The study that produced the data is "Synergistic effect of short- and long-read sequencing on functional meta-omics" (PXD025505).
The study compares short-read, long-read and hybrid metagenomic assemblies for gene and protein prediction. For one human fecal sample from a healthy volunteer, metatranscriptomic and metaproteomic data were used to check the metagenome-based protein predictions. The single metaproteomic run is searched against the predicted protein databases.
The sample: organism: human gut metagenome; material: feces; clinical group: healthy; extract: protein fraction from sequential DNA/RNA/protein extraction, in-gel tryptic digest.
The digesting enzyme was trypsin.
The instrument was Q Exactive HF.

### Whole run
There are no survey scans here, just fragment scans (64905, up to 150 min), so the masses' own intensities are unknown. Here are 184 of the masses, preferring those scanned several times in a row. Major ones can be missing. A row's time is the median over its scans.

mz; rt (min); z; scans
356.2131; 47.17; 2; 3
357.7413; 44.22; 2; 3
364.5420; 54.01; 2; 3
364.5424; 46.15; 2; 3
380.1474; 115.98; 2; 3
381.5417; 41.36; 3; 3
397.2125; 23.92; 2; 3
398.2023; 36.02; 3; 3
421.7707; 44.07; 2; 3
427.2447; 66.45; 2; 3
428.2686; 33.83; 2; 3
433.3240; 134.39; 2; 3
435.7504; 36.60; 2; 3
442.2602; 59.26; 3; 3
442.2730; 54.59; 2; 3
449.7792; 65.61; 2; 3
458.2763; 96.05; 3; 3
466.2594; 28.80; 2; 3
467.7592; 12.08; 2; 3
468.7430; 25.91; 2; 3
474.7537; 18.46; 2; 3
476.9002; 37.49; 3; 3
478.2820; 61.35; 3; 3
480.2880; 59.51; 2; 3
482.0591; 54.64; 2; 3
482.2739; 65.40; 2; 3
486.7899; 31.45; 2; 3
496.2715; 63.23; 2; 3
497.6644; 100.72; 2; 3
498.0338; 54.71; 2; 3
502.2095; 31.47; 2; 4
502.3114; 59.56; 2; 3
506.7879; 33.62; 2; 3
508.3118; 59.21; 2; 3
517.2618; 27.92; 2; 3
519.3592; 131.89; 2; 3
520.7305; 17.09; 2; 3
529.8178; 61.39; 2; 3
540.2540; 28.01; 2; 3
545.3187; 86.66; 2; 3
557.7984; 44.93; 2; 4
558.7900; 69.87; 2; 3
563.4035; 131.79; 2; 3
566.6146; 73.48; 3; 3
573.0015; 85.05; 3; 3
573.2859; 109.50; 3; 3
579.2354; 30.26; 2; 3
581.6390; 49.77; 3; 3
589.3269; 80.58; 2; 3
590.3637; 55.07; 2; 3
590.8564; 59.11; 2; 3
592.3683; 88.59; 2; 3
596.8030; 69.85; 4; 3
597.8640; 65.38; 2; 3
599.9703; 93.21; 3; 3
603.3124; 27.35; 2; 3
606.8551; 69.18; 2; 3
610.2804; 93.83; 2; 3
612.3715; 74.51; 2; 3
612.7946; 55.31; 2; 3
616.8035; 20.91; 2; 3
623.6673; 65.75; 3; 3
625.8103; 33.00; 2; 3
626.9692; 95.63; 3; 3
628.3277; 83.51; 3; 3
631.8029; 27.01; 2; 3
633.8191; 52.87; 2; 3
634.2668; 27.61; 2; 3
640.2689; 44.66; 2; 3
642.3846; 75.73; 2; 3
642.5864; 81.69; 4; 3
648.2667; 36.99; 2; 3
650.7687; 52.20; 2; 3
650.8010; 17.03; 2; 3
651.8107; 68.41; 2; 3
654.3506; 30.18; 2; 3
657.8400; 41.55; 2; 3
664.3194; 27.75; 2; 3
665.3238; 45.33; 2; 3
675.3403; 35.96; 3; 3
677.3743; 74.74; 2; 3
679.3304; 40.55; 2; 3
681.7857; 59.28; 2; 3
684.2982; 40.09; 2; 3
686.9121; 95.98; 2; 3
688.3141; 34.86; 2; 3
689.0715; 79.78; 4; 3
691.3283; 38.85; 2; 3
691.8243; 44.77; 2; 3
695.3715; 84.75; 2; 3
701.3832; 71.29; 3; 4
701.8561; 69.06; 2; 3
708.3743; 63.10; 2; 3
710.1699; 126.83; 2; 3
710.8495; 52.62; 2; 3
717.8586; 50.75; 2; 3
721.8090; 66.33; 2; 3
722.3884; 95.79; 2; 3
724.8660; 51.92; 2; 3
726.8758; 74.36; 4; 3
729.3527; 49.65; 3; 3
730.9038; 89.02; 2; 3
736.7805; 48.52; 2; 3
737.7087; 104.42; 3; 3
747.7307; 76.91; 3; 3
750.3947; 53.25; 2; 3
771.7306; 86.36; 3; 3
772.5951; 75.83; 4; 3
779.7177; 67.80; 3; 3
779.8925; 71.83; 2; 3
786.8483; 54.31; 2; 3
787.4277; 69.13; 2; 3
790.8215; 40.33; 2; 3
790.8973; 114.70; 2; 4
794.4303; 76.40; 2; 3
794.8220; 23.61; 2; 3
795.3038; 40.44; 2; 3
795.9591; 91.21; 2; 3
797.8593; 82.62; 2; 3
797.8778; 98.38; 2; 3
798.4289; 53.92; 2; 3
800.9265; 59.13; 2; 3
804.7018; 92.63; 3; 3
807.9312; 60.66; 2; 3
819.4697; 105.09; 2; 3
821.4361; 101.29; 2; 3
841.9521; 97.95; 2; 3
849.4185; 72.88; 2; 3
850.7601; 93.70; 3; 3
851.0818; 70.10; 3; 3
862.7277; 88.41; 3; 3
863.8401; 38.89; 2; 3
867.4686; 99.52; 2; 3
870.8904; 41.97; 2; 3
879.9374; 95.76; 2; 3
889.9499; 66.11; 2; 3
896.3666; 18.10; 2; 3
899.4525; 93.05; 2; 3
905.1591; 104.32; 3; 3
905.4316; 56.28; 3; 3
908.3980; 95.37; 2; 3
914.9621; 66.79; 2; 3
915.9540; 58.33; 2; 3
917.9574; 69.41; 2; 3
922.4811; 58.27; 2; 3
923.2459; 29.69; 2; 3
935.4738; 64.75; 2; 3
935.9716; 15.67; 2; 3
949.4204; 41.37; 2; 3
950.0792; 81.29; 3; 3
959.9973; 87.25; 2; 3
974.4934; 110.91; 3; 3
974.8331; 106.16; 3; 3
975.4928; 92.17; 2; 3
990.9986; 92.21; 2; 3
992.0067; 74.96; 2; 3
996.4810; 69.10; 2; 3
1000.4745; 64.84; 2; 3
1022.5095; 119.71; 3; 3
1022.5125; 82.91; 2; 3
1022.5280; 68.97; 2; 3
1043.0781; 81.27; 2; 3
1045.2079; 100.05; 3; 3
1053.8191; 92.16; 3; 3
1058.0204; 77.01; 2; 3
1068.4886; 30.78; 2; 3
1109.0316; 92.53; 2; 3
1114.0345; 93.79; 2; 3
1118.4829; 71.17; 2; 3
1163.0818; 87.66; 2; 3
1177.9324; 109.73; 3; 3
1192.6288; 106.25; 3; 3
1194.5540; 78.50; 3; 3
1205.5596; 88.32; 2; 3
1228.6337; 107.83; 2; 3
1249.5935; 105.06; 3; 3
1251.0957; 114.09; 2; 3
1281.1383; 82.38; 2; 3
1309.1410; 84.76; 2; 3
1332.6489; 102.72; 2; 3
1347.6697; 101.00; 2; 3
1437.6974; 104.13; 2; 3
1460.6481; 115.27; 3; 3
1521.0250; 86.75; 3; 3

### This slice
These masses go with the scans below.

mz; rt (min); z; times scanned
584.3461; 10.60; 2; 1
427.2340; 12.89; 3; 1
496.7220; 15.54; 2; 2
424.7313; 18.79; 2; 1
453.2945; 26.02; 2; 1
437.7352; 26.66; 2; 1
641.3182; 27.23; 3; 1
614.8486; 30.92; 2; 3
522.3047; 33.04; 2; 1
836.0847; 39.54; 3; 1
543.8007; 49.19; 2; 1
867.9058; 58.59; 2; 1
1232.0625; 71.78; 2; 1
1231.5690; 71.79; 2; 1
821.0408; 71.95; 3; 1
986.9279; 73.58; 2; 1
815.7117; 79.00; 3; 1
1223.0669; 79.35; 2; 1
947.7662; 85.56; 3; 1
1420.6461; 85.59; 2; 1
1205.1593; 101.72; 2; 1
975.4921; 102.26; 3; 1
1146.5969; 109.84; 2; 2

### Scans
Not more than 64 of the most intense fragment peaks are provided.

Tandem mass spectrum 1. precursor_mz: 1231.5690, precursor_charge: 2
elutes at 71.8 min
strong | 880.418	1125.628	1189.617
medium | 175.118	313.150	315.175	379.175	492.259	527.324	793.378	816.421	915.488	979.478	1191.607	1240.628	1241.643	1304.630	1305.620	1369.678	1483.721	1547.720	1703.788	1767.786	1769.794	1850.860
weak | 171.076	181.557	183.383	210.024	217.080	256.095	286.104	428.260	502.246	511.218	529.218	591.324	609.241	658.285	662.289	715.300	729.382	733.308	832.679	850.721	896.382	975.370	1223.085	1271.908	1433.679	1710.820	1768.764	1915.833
Marked peaks:
175.12: y1
217.08: SE internal
313.15: b4-H2O
315.18: y3-CH4SO
379.18: y3
428.26: y4-CH4SO
492.26: y4
527.32: y5-CH4SO
529.22: b6-H2O
591.32: y5
729.38: y7-CH4SO
733.31: b8-H2O
793.38: y7
816.42: y8-CH4SO
880.42: y8
896.38: b9-H2O
915.49: y9-CH4SO
979.48: y9
1189.62: y11
1304.63: y12
1369.68: y13-CH4SO
1433.68: y13
1483.72: y14-CH4SO
1547.72: y14
1710.82: y15
1767.79: y16
Peptide: AATSESFGYNEDPIVSSDVIGM(+15.99)R via the M+1 peak
Confidence: firm

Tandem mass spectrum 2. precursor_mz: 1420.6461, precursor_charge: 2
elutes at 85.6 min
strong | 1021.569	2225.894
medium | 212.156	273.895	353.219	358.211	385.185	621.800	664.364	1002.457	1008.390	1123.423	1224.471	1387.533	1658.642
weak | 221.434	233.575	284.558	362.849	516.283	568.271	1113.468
Marked peaks:
353.22: b4-H2O
568.27: PLNNE internal
1008.39: y8
1113.47: y19++
1123.42: y9
1224.47: y10
1387.53: y11
1658.64: y14
2225.89: y19
Peptide: ALVSMLPLNNEGDVYTDSC(+57.02)EDDLNR
Confidence: good

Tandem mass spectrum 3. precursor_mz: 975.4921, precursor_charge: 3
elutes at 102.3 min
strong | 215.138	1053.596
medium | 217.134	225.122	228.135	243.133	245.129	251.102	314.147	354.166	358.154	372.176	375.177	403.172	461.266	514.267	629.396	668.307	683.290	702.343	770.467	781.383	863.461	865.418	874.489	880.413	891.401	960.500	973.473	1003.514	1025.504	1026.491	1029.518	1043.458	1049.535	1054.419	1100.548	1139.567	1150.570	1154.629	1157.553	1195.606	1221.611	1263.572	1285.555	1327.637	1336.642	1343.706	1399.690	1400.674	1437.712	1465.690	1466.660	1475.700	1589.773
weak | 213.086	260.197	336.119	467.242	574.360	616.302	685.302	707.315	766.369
Marked peaks:
461.27: y4
574.36: y5
770.47: y7
891.40: b8
1053.60: y10
1154.63: y11
1466.66: b13-H2O
Peptide: VFGEWSNAYPFSVTAITPDAPVITNVK via the M+1 peak
Confidence: tentative
Other candidates: VFGEWSN(+0.98)AYPFSVTAITPDAPVITNVK (speculative)
The extra dalton could be deamidation or an isotope peak.

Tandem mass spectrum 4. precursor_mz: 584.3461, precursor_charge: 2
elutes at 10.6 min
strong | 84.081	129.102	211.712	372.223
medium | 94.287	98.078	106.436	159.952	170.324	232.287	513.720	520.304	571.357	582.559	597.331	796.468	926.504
Marked peaks:
84.08: immonium K-NH3
129.10: y1-H2O
372.22: y3
520.30: y9++
571.36: b5
597.33: y5
796.47: b7
926.50: y8
Peptide: KLNSKPQPQK
Confidence: good

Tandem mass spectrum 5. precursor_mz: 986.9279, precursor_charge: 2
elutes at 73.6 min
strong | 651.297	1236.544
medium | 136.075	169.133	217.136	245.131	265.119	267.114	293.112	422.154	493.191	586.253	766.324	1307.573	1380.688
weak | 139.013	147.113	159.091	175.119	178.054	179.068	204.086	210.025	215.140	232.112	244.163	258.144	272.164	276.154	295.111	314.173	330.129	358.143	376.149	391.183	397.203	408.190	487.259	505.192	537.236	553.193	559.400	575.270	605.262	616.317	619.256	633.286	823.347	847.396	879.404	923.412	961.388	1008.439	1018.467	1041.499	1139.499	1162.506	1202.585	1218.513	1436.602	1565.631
Marked peaks:
136.08: immonium Y
147.11: y1
217.14: a2
245.13: b2
258.14: y2-H2O
265.12: YE-CO internal
267.11: MY-CO internal
276.15: y2
293.11: YE internal
295.11: MY internal
330.13: EEA internal
358.14: PME internal
376.15: DPY internal
391.18: y3
408.19: b3
422.15: YEE internal
493.19: YEEA internal
505.19: PYDE internal
537.24: b4
553.19: MYEE internal
586.25: PMELD internal
633.29: y5-H2O
651.30: y5
766.32: y6
879.40: y7
1008.44: y8
1139.50: y9
1218.51: y10-H2O
1236.54: y10
1307.57: y11
1436.60: y12
Peptide: IMYEEAPMELDPYDEK
Confidence: firm

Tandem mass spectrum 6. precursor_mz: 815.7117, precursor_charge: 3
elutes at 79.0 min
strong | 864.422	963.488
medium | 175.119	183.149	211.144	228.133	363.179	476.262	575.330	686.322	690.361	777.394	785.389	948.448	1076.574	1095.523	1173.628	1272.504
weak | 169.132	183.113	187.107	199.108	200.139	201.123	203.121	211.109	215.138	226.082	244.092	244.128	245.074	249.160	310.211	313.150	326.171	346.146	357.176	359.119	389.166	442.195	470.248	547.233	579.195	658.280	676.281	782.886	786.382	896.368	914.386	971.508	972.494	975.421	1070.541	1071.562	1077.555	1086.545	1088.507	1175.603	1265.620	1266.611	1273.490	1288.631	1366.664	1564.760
Marked peaks:
175.12: y1
183.15: PI-CO internal
187.11: VS internal
211.14: PI internal
226.08: NE-H2O internal
244.09: NE internal
244.13: b3
245.07: ED internal
310.21: PIV internal
313.15: b4-H2O
326.17: DPI internal
359.12: NED internal
363.18: y3
389.17: ATSE internal
442.20: b5-H2O
476.26: y4
547.23: b6
575.33: y5
690.36: y6
777.39: y7
864.42: y8
896.37: b9-H2O
914.39: b9
963.49: y9
1076.57: y10
1173.63: y11
1272.50: b12
Peptide: AATSESFGYNEDPIVSSDVIGMR
Confidence: firm

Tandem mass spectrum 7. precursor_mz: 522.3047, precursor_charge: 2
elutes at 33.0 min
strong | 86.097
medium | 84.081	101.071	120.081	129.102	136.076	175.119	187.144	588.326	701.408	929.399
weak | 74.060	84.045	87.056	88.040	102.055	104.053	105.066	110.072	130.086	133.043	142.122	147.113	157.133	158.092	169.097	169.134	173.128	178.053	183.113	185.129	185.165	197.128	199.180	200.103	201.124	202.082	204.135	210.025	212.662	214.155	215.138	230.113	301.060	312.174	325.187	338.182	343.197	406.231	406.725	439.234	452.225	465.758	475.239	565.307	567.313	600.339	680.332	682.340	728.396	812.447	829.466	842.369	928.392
Marked peaks:
74.06: immonium T
84.05: immonium Q-NH3
86.10: immonium L/I
101.07: immonium Q
110.07: immonium H
136.08: immonium Y
158.09: y1-NH3
175.12: y1
187.14: a2
197.13: b2-H2O
215.14: b2
230.11: TQ internal
312.17: y2
325.19: b3-H2O
343.20: b3
406.73: y6-NH3++
465.76: y7++
475.24: y3
588.33: y4
701.41: y5
812.45: y6-NH3
829.47: y6
Peptide: LTQLLYHR
Confidence: firm

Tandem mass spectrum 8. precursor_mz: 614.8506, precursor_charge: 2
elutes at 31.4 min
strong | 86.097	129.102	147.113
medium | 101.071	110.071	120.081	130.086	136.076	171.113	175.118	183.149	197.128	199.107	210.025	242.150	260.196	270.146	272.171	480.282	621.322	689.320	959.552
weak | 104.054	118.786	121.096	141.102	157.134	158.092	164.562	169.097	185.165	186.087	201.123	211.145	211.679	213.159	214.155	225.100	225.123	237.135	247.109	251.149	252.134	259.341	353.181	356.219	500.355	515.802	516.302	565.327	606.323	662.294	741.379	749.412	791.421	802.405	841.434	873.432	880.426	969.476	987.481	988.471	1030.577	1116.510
Marked peaks:
86.10: immonium L/I
120.08: immonium F
129.10: y1-H2O
130.09: y1-NH3
141.10: PA-CO internal
147.11: y1
169.10: PA internal
171.11: a2
183.15: PI-CO internal
199.11: b2
211.15: PI internal
242.15: a3
252.13: b3-H2O
270.15: b3
480.28: b5
515.80: y9++
516.30: y9++ isotope
621.32: y5
749.41: y6
959.55: y8
Peptide: TPAPIKPEFTK
Confidence: firm

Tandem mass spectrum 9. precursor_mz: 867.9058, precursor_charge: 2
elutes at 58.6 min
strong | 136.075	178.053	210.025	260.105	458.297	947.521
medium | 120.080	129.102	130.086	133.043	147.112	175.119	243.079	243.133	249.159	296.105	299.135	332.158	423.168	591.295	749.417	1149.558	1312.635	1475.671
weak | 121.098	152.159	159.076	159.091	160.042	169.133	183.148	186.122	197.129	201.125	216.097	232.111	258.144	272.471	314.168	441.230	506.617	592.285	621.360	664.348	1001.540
Marked peaks:
129.10: y1-H2O
130.09: y1-NH3
133.04: immonium C(cam)
136.08: immonium Y
147.11: y1
159.08: TG internal
232.11: a2
260.11: b2
332.16: AYP internal
423.17: b3
458.30: y4
621.36: y5
749.42: y7
947.52: y9
1312.64: y12
Peptide: VC(+57.02)YYSDPTGAYPTLK
Confidence: firm

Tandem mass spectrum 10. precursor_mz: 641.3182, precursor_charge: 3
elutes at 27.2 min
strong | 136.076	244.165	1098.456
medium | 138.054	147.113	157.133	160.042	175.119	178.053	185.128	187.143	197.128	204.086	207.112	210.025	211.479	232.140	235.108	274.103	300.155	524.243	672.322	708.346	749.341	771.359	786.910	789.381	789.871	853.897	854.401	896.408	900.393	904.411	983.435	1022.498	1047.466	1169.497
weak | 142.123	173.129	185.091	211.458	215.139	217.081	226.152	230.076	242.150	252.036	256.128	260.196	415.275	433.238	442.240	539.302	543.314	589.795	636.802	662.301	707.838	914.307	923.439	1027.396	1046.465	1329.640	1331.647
Marked peaks: no ion series assigned
Peptide: unassigned

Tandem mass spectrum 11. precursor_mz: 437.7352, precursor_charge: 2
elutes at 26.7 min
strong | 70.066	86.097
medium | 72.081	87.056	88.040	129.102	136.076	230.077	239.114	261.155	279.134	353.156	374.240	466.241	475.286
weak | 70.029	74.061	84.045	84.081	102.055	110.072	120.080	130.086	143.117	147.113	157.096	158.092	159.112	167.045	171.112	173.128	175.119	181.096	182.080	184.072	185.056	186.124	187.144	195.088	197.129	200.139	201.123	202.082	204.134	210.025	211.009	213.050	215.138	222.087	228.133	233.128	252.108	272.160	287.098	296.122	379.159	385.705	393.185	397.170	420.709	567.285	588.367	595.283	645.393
Marked peaks:
74.06: immonium T
84.08: immonium K-NH3
86.10: immonium L/I
87.06: a1
88.04: immonium D
129.10: y1-H2O
130.09: y1-NH3
147.11: y1
186.12: y2-H2O
202.08: a2
204.13: y2
213.05: b2-NH3
228.13: IGG internal
230.08: b2
261.16: y3
272.16: GLT internal
287.10: b3
374.24: y4
475.29: y5
588.37: y6
645.39: y7
Peptide: NDGLTIGGK
Confidence: firm

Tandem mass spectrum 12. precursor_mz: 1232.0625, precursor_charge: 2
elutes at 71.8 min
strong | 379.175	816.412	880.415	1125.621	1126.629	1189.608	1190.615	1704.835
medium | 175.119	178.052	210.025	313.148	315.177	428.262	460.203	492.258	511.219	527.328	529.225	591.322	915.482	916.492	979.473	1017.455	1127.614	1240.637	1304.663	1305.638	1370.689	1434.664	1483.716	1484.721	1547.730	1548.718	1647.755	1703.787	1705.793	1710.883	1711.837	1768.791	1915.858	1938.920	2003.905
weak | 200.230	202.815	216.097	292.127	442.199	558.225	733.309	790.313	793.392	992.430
Marked peaks:
175.12: y1
292.13: SFG internal
313.15: b4-H2O
315.18: y3-CH4SO
379.18: y3
428.26: y4-CH4SO
442.20: b5-H2O
460.20: b5
492.26: y4
527.33: y5-CH4SO
529.23: b6-H2O
591.32: y5
733.31: b8-H2O
793.39: y7
880.42: y8
915.48: y9-CH4SO
916.49: y9-CH4SO isotope
979.47: y9
1125.62: y11-CH4SO
1126.63: y11-CH4SO isotope
1189.61: y11
1190.62: y11 isotope
1304.66: y12
1484.72: y14-CH4SO
1548.72: y14
1768.79: y16
1915.86: y17
Peptide: AATSESFGYN(+0.98)EDPIVSSDVIGM(+15.99)R via the M+1 peak
Confidence: good

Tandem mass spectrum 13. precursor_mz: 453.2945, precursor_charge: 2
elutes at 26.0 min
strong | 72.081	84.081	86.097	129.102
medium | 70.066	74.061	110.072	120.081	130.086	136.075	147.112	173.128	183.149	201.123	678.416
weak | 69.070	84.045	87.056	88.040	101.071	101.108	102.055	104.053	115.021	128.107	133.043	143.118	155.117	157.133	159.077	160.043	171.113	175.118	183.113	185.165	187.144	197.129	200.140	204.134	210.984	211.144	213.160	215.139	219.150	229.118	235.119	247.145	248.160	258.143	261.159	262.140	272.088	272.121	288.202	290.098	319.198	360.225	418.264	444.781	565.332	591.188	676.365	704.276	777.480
Marked peaks:
72.08: immonium V
74.06: immonium T
84.08: immonium K-NH3
86.10: immonium L/I
101.11: a1
120.08: immonium F
129.10: y1-H2O
130.09: y1-NH3
147.11: y1
201.12: y4-NH3++
211.14: b2-NH3
248.16: y2
319.20: y3
360.23: VLF internal
418.26: y4
444.78: precursor-NH3++
565.33: y5
678.42: y6
777.48: y7
Peptide: KVLFVATK
Confidence: firm

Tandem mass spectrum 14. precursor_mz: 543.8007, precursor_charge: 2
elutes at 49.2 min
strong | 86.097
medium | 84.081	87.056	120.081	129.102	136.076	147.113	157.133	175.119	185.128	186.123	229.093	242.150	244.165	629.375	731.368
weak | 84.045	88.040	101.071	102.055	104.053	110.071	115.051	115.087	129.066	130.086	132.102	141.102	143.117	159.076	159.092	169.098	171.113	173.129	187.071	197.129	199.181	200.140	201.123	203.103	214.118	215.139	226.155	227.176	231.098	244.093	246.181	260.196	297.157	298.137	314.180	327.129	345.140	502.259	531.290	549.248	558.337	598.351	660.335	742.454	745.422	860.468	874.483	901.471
Marked peaks:
86.10: immonium L/I
87.06: immonium N
88.04: a1
159.08: a2
175.12: y1
187.07: b2
242.15: IAG internal
244.09: b3
327.13: b4-H2O
345.14: b4
558.34: y5
629.38: y6
742.45: y7
Peptide: DAGTIAGLNVR
Confidence: good

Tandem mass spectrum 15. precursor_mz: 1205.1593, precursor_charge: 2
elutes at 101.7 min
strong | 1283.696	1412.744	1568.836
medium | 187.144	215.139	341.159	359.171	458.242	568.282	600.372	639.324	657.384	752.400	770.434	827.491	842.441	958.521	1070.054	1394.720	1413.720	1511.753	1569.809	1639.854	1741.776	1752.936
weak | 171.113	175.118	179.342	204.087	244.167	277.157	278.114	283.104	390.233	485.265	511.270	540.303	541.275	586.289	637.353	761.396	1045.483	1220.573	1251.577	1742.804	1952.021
Marked peaks:
171.11: VA internal
341.16: b3-H2O
359.17: b3
390.23: y4
458.24: b4
511.27: b5-H2O
568.28: b6-H2O
586.29: b6
600.37: y6
639.32: b7-H2O
657.38: y7
752.40: b8-H2O
770.43: b8
827.49: y9
958.52: y10
1283.70: y13
1394.72: y14-H2O
1412.74: y14
1568.84: y16
1639.85: y17
1752.94: y18
1952.02: y21
Peptide: ATWVAGALAGVEPEVMGLGPIAATK
Confidence: good

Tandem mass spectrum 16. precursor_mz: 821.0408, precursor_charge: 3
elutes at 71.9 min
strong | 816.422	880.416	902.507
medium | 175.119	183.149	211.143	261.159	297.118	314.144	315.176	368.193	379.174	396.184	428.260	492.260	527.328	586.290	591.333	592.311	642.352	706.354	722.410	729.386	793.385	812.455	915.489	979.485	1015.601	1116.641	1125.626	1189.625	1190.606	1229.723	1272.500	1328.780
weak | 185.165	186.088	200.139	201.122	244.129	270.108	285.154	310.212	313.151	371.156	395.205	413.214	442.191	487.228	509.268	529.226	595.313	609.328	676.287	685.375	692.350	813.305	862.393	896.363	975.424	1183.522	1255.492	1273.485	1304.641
Against scan 6, the neutral mass is about 15.99 Da heavier. The peaks in common include that scan's b3, b12 and y1. Shifted by that mass: scan 6's y3 to 379.17, y4 to 492.26, y6 to 706.35, y7 to 793.39, y8 to 880.42.
Marked peaks:
175.12: y1
244.13: b3
310.21: PIV internal
313.15: b4-H2O
315.18: y3-CH4SO
379.17: y3
428.26: y4-CH4SO
442.19: b5-H2O
492.26: y4
527.33: y5-CH4SO
529.23: b6-H2O
591.33: y5
595.31: y11++
642.35: y6-CH4SO
676.29: b7-H2O
706.35: y6
729.39: y7-CH4SO
793.39: y7
816.42: y8-CH4SO
880.42: y8
915.49: y9-CH4SO
979.49: y9
1125.63: y11-CH4SO
1189.63: y11
1272.50: b12
1304.64: y12
Peptide: AATSESFGYNEDPIVSSDVIGM(+15.99)R
Confidence: good

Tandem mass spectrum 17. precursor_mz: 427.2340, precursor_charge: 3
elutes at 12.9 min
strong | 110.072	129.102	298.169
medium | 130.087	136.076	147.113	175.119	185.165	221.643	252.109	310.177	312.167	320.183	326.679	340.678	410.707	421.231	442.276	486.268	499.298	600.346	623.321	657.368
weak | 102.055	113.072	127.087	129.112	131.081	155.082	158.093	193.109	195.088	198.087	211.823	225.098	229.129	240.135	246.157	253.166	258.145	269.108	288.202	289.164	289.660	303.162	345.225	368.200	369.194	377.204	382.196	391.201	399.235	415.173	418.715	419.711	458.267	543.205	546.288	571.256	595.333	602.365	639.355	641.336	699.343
Marked peaks:
102.06: immonium E
110.07: immonium H
127.09: b2-NH3++
129.11: immonium R
155.08: GP internal
158.09: y1-NH3
175.12: y1
195.09: HG internal
221.64: y4++
225.10: SH internal
229.13: y2-NH3
246.16: y2
253.17: b2-NH3
303.16: b5-H2O++
312.17: b5++
320.18: y7-H2O++
340.68: b6++
345.23: y3
382.20: b7-H2O++
391.20: b7++
399.24: b3
410.71: b8-H2O++
419.71: b8++
421.23: precursor-H2O+++
442.28: y4
486.27: b4
499.30: y5
595.33: a5
600.35: y6
623.32: b5
639.36: y7-H2O
657.37: y7
Peptide: LRESHGTGPVAR
Confidence: firm

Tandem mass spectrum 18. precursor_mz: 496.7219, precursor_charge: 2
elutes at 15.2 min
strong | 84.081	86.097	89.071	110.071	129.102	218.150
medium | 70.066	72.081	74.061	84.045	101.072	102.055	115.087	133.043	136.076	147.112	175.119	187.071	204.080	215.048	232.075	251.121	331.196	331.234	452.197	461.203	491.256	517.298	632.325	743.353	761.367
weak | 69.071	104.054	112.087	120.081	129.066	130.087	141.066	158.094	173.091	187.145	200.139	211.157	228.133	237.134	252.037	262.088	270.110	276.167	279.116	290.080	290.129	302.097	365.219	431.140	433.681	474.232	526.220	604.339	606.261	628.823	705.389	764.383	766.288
Marked peaks:
84.05: immonium E-H2O
84.08: immonium K-NH3
86.10: immonium L/I
102.06: immonium E
129.10: y1-H2O
130.09: y1-NH3
133.04: immonium C(cam)
147.11: y1
200.14: y2-H2O
204.08: a2
218.15: y2
232.08: b2
302.10: EDG internal
331.23: y3
431.14: EDGE internal
452.20: y8-H2O++
461.20: y8++
517.30: y5
632.33: y6
743.35: y7-H2O
761.37: y7
Peptide: AC(+57.02)EDGEIAK
Confidence: firm

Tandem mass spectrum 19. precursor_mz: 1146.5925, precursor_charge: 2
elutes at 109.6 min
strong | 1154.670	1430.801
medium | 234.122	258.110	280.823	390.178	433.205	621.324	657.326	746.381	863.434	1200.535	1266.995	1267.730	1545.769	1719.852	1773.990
Marked peaks:
234.12: a2
390.18: b3
746.38: y6
1154.67: y10
1267.73: y11
1430.80: y12
1545.77: b13
Peptide: NFQENDIYLPIVVLEELDK via the M+1 peak
Confidence: good

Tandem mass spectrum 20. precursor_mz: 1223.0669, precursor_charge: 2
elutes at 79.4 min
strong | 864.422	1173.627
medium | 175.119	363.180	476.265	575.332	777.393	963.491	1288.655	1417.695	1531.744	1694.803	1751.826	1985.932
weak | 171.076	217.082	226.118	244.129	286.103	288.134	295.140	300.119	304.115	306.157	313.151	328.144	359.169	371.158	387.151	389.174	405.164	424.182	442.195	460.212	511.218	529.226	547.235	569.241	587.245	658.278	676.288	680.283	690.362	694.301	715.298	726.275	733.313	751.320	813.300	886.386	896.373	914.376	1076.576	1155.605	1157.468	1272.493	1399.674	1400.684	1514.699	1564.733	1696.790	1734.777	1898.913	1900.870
The same neutral mass as scan 6, at another charge and at about the same time. Recurring here: scan 6's y4, y5, y6, y7, y8, y9, y10 and y11.
Marked peaks:
175.12: y1
217.08: SE internal
226.12: b3-H2O
244.13: b3
286.10: SES-H2O internal
304.12: SES internal
306.16: y2
313.15: b4-H2O
363.18: y3
442.20: b5-H2O
476.27: y4
529.23: b6-H2O
547.24: b6
575.33: y5
676.29: b7-H2O
690.36: y6
694.30: b7
733.31: b8-H2O
751.32: b8
777.39: y7
864.42: y8
896.37: b9-H2O
963.49: y9
1076.58: y10
1157.47: b11
1173.63: y11
1272.49: b12
1288.66: y12
1399.67: y13-H2O
1400.68: y13-H2O isotope
1417.70: y13
1531.74: y14
1694.80: y15
1751.83: y16
1985.93: y18
Peptide: AATSESFGYNEDPIVSSDVIGMR
Confidence: firm

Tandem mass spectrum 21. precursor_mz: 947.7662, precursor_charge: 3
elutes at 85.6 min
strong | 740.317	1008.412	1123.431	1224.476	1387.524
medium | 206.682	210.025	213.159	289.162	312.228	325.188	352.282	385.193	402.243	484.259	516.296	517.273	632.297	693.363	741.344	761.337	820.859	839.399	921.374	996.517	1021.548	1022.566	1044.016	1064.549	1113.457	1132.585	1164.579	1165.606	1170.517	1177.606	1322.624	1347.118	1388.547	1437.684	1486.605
Marked peaks:
213.16: LV internal
289.16: y2
325.19: PLN internal
402.24: y3
484.26: b5-H2O
517.27: y4
632.30: y5
761.34: y6
921.37: y7
1008.41: y8
1113.46: y19++
1123.43: y9
1165.61: b11-NH3
1224.48: y10
1387.52: y11
1486.61: y12
Peptide: ALVSMLPLNNEGDVYTDSC(+57.02)EDDLNR via the M+1 peak
Confidence: firm

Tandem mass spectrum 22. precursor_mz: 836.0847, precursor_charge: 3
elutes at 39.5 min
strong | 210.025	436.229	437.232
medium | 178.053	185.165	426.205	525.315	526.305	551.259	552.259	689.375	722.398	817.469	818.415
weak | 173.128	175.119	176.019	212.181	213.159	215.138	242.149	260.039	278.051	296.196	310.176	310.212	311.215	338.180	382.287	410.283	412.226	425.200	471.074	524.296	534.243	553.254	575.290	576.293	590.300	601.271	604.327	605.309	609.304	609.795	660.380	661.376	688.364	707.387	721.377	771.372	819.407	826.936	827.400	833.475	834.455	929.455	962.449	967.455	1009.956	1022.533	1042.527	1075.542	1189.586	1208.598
Marked peaks:
185.17: a2
213.16: b2
609.30: b11++
818.42: y7
962.45: y9
1075.54: y10
1189.59: y11
Peptide: IVISATHDEHNVNLSGESNLNNK via the M+1 peak
Confidence: fair

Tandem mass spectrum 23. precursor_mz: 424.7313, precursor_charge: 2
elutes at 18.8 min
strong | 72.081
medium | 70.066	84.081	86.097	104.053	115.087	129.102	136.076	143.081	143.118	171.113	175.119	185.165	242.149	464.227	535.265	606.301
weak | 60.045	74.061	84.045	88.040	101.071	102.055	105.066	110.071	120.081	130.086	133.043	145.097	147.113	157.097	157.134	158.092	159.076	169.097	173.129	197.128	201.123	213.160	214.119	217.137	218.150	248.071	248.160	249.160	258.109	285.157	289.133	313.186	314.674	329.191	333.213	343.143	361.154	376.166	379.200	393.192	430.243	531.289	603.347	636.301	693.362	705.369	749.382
Marked peaks:
60.05: immonium S
72.08: immonium V
104.05: immonium M
115.09: a2
143.08: b2
143.12: AV-CO internal
158.09: y1-NH3
159.08: AS internal
171.11: AV internal
175.12: y1
214.12: AAA internal
242.15: b3
289.13: y2-NH3
313.19: b4
361.15: AASM internal
376.17: y3-NH3
393.19: y3
464.23: y4
535.27: y5
606.30: y6
705.37: y7
Peptide: AAVAAASMR via the M+1 peak
Confidence: fair
Other candidates: VIEQMTK (speculative)
Different peptides fit this precursor.

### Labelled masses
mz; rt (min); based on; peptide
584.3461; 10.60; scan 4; KLNSKPQPQK
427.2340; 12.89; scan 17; LRESHGTGPVAR
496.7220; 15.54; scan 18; AC(+57.02)EDGEIAK
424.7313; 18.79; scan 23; AAVAAASMR via the M+1 peak (uncertain)
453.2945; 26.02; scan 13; KVLFVATK
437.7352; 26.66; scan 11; NDGLTIGGK
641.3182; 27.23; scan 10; unknown
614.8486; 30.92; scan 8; TPAPIKPEFTK
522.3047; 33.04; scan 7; LTQLLYHR
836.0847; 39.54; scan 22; IVISATHDEHNVNLSGESNLNNK via the M+1 peak (uncertain)
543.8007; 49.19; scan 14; DAGTIAGLNVR
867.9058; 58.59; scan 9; VC(+57.02)YYSDPTGAYPTLK
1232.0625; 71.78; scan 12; AATSESFGYN(+0.98)EDPIVSSDVIGM(+15.99)R via the M+1 peak
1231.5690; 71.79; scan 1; AATSESFGYNEDPIVSSDVIGM(+15.99)R via the M+1 peak
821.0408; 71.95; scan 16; AATSESFGYNEDPIVSSDVIGM(+15.99)R
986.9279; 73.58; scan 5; IMYEEAPMELDPYDEK
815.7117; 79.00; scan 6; AATSESFGYNEDPIVSSDVIGMR
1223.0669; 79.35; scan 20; AATSESFGYNEDPIVSSDVIGMR
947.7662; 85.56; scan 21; ALVSMLPLNNEGDVYTDSC(+57.02)EDDLNR via the M+1 peak
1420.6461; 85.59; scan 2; ALVSMLPLNNEGDVYTDSC(+57.02)EDDLNR
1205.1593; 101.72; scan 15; ATWVAGALAGVEPEVMGLGPIAATK
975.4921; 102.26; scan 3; VFGEWSNAYPFSVTAITPDAPVITNVK via the M+1 peak (uncertain)
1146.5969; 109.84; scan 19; NFQENDIYLPIVVLEELDK via the M+1 peak